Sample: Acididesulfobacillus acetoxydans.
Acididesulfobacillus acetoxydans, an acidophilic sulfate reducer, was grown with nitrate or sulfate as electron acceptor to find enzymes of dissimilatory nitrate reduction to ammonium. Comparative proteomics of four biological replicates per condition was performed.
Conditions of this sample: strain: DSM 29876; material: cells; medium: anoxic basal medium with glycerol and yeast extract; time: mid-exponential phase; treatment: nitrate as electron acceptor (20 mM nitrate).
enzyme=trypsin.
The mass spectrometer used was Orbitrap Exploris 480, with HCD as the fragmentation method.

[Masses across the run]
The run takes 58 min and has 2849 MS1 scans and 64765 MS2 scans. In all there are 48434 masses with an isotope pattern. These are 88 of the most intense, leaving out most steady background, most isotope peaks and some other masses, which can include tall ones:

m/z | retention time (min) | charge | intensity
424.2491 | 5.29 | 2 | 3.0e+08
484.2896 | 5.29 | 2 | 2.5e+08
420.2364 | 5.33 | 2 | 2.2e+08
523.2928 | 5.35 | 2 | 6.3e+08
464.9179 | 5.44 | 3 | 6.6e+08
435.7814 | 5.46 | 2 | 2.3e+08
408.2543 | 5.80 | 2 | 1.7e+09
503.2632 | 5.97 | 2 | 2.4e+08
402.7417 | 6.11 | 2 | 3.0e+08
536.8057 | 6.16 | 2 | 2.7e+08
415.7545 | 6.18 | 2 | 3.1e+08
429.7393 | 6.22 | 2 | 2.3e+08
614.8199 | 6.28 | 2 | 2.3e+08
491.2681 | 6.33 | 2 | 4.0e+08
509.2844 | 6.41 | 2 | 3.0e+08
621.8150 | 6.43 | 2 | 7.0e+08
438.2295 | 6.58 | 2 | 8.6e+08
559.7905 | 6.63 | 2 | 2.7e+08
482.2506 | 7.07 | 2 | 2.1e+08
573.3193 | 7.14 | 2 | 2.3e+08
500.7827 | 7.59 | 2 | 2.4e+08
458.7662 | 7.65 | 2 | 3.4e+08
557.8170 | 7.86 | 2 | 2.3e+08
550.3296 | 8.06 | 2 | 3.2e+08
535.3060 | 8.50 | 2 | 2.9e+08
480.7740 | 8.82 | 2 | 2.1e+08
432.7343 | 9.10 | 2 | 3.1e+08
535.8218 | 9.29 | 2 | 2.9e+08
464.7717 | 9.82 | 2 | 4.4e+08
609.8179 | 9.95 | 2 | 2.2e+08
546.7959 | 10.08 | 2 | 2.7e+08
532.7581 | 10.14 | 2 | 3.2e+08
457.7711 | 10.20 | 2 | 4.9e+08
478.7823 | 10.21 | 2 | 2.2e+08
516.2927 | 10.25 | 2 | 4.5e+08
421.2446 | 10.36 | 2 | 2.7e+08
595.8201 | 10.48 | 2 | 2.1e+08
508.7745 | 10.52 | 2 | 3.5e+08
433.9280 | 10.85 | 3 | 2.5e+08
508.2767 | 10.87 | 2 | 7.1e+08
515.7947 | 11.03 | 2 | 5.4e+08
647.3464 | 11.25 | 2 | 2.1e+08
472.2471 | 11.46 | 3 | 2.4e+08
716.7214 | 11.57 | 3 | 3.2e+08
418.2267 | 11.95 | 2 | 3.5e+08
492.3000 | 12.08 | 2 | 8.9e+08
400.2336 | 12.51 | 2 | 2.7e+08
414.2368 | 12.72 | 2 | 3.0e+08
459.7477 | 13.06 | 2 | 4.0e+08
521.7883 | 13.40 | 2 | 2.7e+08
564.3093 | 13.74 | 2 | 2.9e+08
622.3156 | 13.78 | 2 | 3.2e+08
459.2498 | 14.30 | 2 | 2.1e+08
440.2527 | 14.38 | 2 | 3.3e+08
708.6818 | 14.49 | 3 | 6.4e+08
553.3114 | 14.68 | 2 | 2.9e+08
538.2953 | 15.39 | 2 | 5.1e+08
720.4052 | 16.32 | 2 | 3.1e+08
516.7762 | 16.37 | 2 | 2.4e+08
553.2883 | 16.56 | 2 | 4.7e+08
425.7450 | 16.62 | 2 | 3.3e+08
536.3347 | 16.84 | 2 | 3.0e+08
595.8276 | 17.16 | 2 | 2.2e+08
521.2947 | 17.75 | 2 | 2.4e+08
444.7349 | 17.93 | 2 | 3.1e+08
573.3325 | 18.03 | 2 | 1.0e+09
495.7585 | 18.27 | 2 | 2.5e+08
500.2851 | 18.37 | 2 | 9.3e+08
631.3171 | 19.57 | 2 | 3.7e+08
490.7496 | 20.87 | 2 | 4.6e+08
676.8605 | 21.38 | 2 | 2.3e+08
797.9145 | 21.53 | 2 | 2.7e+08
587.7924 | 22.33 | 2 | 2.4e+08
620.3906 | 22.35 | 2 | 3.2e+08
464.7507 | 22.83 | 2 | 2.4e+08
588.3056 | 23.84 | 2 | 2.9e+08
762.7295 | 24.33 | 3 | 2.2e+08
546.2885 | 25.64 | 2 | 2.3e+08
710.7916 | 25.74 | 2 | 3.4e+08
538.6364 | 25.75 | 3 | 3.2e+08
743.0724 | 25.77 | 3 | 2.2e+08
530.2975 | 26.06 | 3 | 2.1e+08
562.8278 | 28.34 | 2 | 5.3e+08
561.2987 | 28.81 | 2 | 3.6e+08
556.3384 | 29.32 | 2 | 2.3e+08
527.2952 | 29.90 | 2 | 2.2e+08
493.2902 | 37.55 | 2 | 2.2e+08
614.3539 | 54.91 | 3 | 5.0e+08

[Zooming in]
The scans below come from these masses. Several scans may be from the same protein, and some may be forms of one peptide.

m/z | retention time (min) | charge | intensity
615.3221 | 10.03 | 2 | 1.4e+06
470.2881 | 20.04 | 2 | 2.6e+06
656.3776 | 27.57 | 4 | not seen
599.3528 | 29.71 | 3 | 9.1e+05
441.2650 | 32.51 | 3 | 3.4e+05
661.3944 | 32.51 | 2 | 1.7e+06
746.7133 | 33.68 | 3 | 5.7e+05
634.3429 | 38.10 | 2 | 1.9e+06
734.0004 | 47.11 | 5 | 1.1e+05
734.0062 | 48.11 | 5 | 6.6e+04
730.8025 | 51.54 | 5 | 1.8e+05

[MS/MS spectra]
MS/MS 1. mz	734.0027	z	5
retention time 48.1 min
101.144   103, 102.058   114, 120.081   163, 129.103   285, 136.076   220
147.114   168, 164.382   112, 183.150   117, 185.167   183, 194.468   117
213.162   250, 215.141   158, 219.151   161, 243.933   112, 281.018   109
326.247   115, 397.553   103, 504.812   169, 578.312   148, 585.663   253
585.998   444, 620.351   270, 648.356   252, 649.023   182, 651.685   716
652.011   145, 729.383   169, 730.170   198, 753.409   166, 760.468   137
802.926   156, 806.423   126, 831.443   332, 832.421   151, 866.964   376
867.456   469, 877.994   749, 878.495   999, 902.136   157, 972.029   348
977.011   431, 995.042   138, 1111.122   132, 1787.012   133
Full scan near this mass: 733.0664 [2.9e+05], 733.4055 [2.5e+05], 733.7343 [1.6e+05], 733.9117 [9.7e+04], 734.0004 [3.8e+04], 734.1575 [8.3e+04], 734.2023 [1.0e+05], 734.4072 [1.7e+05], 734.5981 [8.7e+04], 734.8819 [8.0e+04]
Top hit: VILPM[Oxidation]HYKPDEAVTLPIAGVDDFLQHFTQVKK (0.60) / none of these (0.40)
Marked peaks: 120.081 (Imm-F); 129.103 (y(1)-H2O+); 136.076 (Imm-Y); 147.114 (y(1)+); 185.167 (a(2)+); 213.162 (b(2)+); 326.247 (b(3)+); 578.312 (y(15)+++); 648.356 (y(17)+++); 802.926 (y(13)++); 831.443 (y(14)++); 866.964 (y(15)++); 972.029 (y(17)++)

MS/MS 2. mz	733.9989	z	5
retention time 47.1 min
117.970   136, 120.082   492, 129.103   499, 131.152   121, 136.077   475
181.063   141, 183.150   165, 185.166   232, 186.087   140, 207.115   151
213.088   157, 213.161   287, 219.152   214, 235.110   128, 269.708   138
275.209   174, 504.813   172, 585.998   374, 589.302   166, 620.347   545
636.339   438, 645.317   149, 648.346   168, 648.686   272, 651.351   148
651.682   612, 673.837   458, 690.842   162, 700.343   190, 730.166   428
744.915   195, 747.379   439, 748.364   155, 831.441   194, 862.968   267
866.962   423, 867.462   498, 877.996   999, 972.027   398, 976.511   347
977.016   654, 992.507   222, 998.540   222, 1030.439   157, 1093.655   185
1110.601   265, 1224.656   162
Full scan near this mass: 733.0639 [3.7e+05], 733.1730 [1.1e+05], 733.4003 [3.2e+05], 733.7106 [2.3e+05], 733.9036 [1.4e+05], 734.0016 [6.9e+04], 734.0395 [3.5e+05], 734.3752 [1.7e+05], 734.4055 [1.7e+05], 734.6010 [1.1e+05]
Top hit: VILPM[Oxidation]HYKPDEAVTLPIAGVDDFLQHFTQVKK (0.60) / none of these (0.40)
Marked peaks: 120.082 (Imm-F); 129.103 (y(1)-H2O+); 136.077 (Imm-Y); 185.166 (a(2)+); 213.161 (b(2)+); 275.209 (y(2)+); 648.346 (y(17)+++); 648.686 (y(17)+++ M+1); 831.441 (y(14)++); 866.962 (y(15)++); 867.462 (y(15)++ M+1); 972.027 (y(17)++); 998.540 (b(8)+)

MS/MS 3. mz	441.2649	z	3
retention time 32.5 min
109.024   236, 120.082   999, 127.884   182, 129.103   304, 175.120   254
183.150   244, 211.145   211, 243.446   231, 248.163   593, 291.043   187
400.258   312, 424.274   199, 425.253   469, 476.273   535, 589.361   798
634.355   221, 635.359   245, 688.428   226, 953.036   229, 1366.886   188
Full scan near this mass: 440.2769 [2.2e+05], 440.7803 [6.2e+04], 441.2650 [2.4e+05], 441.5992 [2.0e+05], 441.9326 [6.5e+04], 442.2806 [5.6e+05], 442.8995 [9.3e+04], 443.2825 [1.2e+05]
Top hit: KGTLFSVLDLTK (0.90)
Marked peaks: 120.082 (Imm-F); 129.103 (y(1)-H2O+); 248.163 (y(2)+); 400.258 (b(4)+); 476.273 (y(4)+); 589.361 (y(5)+); 634.355 (b(6)+); 688.428 (y(6)+)

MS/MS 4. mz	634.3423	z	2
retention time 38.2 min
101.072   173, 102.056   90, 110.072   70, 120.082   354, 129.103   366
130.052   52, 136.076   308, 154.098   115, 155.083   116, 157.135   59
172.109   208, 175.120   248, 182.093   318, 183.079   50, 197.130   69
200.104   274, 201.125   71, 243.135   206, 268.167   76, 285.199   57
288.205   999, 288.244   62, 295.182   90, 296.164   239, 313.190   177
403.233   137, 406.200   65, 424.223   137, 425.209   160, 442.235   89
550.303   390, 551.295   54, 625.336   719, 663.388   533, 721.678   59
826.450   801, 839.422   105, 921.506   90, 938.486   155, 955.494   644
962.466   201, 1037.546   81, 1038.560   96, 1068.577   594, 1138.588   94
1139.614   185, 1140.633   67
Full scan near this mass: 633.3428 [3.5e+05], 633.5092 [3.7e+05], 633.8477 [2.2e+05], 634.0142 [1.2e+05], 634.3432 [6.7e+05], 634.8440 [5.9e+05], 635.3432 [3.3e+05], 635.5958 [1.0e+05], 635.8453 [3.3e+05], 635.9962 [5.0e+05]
Top hit: QALEYLFDLR (0.99)
Marked peaks: 101.072 (a(1)+); 102.056 (Imm-E); 120.082 (Imm-F); 136.076 (Imm-Y); 172.109 (a(2)+); 175.120 (y(1)+); 182.093 (b(2)-H2O+); 183.079 (b(2)-NH3+); 200.104 (b(2)+); 243.135 (internal-LE); 288.205 (y(2)+); 295.182 (b(3)-H2O+); 296.164 (b(3)-NH3+); 313.190 (b(3)+); 403.233 (y(3)+); 406.200 (internal-LEY); 424.223 (b(4)-H2O+); 425.209 (b(4)-NH3+); 442.235 (b(4)+); 550.303 (y(4)+); 625.336 (parent-H2O++); 663.388 (y(5)+); 826.450 (y(6)+); 955.494 (y(7)+); 962.466 (b(8)-H2O+); 1068.577 (y(8)+); 1139.614 (y(9)+)

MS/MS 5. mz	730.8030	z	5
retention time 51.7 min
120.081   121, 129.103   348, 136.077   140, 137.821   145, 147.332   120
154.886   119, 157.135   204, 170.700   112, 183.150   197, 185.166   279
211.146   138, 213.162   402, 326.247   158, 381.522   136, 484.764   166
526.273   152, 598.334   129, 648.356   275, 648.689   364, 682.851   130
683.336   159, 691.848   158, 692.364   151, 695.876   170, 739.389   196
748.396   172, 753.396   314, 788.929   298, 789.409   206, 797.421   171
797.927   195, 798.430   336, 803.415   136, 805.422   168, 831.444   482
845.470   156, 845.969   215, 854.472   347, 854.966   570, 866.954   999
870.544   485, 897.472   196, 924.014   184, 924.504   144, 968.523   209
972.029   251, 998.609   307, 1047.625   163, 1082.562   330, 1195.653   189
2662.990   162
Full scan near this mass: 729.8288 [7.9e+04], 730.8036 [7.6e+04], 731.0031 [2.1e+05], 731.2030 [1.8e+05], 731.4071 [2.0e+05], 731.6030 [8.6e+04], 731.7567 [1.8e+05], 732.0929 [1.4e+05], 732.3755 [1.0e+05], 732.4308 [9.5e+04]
Top hit: VILPMHYKPDEAVTLPIAGVDDFLQHFTQVKK (0.90)
Marked peaks: 120.081 (Imm-F); 129.103 (y(1)-H2O+); 136.077 (Imm-Y); 185.166 (a(2)+); 213.162 (b(2)+); 326.247 (b(3)+); 648.356 (y(17)+++); 648.689 (y(17)+++ M+1); 695.876 (y(11)++); 753.396 (y(12)++); 788.929 (b(14)-H2O++); 789.409 (b(14)-NH3++); 797.927 (b(14)++); 798.430 (b(14)++ M+1); 831.444 (y(14)++); 845.470 (b(15)-H2O++); 845.969 (b(15)-H2O++ M+1); 854.472 (b(7)+); 866.954 (y(15)++); 972.029 (y(17)++)

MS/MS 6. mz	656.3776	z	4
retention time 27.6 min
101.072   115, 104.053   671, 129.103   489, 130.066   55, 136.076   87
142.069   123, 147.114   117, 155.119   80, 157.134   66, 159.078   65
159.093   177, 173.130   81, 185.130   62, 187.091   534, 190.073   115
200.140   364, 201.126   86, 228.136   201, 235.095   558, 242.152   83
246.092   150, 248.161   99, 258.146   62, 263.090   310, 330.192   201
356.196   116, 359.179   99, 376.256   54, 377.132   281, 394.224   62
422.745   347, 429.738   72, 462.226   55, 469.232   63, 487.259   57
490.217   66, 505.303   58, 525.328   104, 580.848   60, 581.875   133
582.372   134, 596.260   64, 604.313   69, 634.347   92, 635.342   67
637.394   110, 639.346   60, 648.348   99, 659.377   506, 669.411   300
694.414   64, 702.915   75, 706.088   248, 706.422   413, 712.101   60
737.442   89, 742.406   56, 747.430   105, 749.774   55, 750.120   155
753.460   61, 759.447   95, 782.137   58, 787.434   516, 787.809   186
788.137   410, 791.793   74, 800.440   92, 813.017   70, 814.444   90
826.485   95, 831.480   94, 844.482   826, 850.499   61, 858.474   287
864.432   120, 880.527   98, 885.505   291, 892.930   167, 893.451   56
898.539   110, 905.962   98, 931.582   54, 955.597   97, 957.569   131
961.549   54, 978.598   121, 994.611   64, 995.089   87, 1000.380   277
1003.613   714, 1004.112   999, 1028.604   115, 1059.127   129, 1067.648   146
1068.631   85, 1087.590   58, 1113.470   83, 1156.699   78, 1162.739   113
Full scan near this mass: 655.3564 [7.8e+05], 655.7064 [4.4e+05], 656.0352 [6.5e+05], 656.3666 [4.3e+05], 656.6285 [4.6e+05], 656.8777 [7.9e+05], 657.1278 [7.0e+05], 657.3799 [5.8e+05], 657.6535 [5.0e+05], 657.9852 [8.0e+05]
Top hit: unknown

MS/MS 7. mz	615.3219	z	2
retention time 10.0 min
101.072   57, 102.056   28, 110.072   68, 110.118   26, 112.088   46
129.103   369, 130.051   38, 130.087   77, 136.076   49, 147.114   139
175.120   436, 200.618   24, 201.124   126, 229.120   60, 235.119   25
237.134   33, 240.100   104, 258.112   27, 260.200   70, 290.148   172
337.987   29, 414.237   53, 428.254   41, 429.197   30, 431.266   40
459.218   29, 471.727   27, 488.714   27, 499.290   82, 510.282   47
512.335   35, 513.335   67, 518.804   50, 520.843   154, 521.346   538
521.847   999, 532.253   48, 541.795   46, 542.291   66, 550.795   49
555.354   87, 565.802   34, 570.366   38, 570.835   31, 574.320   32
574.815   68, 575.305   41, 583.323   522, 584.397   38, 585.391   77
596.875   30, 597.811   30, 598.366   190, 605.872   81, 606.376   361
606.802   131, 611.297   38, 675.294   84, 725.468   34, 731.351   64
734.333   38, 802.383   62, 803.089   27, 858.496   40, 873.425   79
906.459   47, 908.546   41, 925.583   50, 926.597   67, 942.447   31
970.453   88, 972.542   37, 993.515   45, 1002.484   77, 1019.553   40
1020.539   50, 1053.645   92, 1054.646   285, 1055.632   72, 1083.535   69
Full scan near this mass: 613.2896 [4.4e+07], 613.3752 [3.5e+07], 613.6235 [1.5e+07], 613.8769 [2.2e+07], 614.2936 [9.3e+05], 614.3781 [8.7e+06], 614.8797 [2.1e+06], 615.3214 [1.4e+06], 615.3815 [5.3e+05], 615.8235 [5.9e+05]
Top hit: [Acetyl]-SQNM[Oxidation]RPPTLK (0.99)
Marked peaks: 101.072 (Imm-Q); 102.056 (a(1)+); 112.088 (Imm-R-NH3); 129.103 (y(1)-H2O+); 130.051 (b(1)+); 130.087 (y(1)-NH3+); 147.114 (y(1)+); 240.100 (b(2)-H2O+); 258.112 (b(2)+); 260.200 (y(2)+); 518.804 (y(9)-CH4SO++); 541.795 (y(9)-H2O++); 542.291 (y(9)-NH3++); 550.795 (y(9)++); 555.354 (y(5)+); 583.323 (parent-CH4SO++); 606.802 (parent-NH3++); 611.297 (b(5)-CH4SO+); 675.294 (b(5)+); 858.496 (y(7)+); 970.453 (b(8)+); 972.542 (y(8)+); 1083.535 (b(9)+)

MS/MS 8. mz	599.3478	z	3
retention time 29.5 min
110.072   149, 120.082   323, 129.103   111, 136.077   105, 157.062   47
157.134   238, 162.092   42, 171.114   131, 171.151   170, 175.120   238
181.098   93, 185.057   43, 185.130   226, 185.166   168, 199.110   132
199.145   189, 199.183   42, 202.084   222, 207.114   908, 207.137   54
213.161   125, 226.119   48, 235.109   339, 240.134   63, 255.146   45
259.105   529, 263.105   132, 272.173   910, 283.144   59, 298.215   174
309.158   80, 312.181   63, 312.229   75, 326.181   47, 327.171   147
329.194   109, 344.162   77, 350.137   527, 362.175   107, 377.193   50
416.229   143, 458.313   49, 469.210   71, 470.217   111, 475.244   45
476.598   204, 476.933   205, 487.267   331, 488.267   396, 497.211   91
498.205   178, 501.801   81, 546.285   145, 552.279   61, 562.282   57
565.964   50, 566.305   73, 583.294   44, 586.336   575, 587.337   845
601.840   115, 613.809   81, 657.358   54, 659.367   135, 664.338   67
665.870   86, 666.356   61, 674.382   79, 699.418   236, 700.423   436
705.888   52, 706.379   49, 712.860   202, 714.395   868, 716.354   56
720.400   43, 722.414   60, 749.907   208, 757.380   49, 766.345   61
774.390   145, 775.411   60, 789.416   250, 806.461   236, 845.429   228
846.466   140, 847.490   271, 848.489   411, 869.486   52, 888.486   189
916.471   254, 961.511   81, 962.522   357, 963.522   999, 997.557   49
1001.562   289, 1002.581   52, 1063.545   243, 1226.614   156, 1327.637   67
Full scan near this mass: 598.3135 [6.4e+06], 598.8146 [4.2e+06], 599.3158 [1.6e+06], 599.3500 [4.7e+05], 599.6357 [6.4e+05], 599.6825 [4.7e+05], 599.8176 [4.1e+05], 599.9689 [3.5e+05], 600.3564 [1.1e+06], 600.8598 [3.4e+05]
Top hit: ALLAPQAEPLANYLRR (0.90)
Marked peaks: 136.077 (Imm-Y); 157.134 (a(2)+); 175.120 (y(1)+); 185.130 (b(2)+); 298.215 (b(3)+); 501.801 (y(8)++); 601.840 (y(10)++); 657.358 (y(11)-NH3++); 665.870 (y(11)++); 705.888 (y(12)-NH3++); 714.395 (y(12)++); 749.907 (y(13)++); 806.461 (y(14)++); 1002.581 (y(8)+)
Further peaks fit a co-eluting peptide: SNGIPTYFAADIAYHR (3+), giving 202.084 (b(2)+); 259.105 (b(3)+); 312.181 (y(2)+); 475.244 (y(3)+); 546.285 (y(4)+); 659.367 (y(5)+); 774.390 (y(6)+); 845.429 (y(7)+); 916.471 (y(8)+); 1063.545 (y(9)+)

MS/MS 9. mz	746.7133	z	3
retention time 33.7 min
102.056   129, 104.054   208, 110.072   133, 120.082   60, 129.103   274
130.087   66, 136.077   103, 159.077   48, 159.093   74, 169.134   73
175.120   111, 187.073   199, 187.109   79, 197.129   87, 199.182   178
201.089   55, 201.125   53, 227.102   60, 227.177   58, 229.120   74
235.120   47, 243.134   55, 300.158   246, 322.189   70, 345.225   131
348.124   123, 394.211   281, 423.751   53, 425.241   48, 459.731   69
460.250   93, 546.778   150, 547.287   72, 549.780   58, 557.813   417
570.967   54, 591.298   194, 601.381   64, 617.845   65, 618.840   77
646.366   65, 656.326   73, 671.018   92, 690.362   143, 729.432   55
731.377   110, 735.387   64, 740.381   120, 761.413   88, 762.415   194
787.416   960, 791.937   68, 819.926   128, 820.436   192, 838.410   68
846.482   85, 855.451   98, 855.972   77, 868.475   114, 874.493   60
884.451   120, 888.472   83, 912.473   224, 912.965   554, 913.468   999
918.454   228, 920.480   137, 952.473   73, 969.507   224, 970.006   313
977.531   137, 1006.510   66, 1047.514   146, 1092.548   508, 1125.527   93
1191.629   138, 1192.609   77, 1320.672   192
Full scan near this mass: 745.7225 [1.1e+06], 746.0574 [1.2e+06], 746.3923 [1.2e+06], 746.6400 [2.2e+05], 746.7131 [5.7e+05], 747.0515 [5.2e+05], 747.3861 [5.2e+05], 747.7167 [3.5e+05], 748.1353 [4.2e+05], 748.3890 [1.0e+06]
Top hit: ALHPQVVTMDVEMPVMDGLR (0.99)
Marked peaks: 102.056 (Imm-E); 104.054 (Imm-M); 110.072 (Imm-H); 175.120 (y(1)+); 322.189 (b(3)+); 345.225 (y(3)+); 348.124 (internal-TMD); 394.211 (y(7)++); 423.751 (b(8)++); 459.731 (y(8)++); 460.250 (y(4)+); 546.778 (b(10)++); 591.298 (y(5)+); 646.366 (b(6)+); 690.362 (y(6)+); 787.416 (y(7)+); 846.482 (b(8)+); 918.454 (y(8)+); 977.531 (b(9)+); 1047.514 (y(9)+); 1092.548 (b(10)+); 1191.629 (b(11)+); 1320.672 (b(12)+)

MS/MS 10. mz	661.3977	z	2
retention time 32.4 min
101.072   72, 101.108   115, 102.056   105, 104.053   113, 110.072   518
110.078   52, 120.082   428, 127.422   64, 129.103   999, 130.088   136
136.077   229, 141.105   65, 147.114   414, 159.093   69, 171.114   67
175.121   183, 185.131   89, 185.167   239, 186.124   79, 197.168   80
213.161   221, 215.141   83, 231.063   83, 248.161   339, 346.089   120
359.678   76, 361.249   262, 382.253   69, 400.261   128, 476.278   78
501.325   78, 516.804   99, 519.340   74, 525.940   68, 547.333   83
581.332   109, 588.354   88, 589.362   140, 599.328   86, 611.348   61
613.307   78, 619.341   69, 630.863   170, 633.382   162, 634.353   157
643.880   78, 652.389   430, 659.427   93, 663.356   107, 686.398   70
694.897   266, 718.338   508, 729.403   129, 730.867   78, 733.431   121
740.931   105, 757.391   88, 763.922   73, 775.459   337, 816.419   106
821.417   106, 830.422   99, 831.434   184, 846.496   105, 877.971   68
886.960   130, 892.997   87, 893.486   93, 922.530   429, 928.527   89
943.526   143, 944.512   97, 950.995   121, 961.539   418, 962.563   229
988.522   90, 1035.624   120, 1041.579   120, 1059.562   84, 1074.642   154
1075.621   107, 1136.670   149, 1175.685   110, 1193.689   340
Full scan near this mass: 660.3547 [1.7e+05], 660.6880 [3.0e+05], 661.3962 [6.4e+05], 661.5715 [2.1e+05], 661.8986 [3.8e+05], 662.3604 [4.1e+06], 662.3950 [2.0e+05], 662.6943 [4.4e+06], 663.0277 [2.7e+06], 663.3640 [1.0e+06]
Same neutral mass as scan 3, at another charge and at about the same time. Shared peaks include scan 3's b(4)+, b(6)+, y(2)+, y(4)+ and y(5)+.
Top hit: KGTLFSVLDLTK (0.99)
Marked peaks: 101.108 (a(1)+); 120.082 (Imm-F); 129.103 (y(1)-H2O+); 130.088 (y(1)-NH3+); 147.114 (y(1)+); 186.124 (b(2)+); 248.161 (y(2)+); 361.249 (y(3)+); 382.253 (b(4)-H2O+); 400.261 (b(4)+); 476.278 (y(4)+); 547.333 (b(5)+); 588.354 (b(11)++); 589.362 (y(5)+); 634.353 (b(6)+); 652.389 (parent-H2O++); 733.431 (b(7)+); 775.459 (y(7)+); 846.496 (b(8)+); 922.530 (y(8)+); 943.526 (b(9)-H2O+); 944.512 (b(9)-NH3+); 961.539 (b(9)+); 1035.624 (y(9)+); 1074.642 (b(10)+); 1136.670 (y(10)+); 1175.685 (b(11)+); 1193.689 (y(11)+)

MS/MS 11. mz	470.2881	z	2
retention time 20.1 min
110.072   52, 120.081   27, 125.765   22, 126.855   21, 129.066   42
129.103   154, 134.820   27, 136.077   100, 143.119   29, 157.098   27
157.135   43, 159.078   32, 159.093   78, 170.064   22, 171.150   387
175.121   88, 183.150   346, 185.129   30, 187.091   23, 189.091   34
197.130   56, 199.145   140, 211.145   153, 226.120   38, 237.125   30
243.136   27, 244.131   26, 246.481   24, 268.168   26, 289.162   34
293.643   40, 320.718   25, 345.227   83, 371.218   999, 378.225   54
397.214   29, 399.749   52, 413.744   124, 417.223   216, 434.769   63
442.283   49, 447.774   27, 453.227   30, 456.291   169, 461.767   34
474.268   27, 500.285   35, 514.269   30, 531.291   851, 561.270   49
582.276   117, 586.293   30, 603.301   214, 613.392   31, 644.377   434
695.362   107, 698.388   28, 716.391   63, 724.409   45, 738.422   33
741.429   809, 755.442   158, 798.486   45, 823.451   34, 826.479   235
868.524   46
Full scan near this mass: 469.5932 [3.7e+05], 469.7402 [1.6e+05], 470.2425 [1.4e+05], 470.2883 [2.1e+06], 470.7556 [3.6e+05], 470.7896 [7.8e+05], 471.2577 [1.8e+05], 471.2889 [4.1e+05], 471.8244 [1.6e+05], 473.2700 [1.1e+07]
Top hit: VVPLGEIGR (0.99)
Marked peaks: 171.150 (a(2)+); 175.121 (y(1)+); 183.150 (internal-PL-CO); 197.130 (internal-VP); 199.145 (b(2)+); 211.145 (internal-PL); 243.136 (internal-EI); 268.168 (internal-PLG); 345.227 (y(3)+); 371.218 (y(7)++); 461.767 (parent-NH3++); 474.268 (y(4)+); 514.269 (y(5)-NH3+); 531.291 (y(5)+); 644.377 (y(6)+); 724.409 (y(7)-NH3+); 741.429 (y(7)+)

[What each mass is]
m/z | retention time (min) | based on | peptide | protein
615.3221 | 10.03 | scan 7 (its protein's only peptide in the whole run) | [Acetyl]-SQNM[Oxidation]RPPTLK | Stage V sporulation protein AC (A0A8S0VXN3) (rests on one peptide)
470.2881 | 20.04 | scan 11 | VVPLGEIGR | cheB
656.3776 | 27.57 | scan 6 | unknown | -
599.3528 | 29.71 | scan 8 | ALLAPQAEPLANYLRR | mutS
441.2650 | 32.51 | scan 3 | KGTLFSVLDLTK | mutS
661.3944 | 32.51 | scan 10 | KGTLFSVLDLTK | mutS
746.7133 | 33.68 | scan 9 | ALHPQVVTMDVEMPVMDGLR | cheB
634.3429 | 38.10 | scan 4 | QALEYLFDLR | mutS
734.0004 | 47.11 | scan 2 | VILPM[Oxidation]HYKPDEAVTLPIAGVDDFLQHFTQVKK (uncertain) | Beta-lactamase superfamily domain protein (A0A8S0XBM9), if the peptide is right
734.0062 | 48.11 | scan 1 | VILPM[Oxidation]HYKPDEAVTLPIAGVDDFLQHFTQVKK (uncertain) | Beta-lactamase superfamily domain protein (A0A8S0XBM9), if the peptide is right
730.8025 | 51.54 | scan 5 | VILPMHYKPDEAVTLPIAGVDDFLQHFTQVKK | Beta-lactamase superfamily domain protein (A0A8S0XBM9)

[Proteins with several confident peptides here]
- Scans 3, 4, 8 and 10: 3 peptides of DNA mismatch repair protein MutS (mutS, A0A8S0WGJ1). These scans cover residues 274-285, 369-384 and 831-840 of its 848 residues.
- Scans 9 and 11: 2 peptides of Protein-glutamate methylesterase/protein-glutamine glutaminase (cheB, A0A8S0X171). These scans cover residues 51-70 and 379-387 of its 396 residues.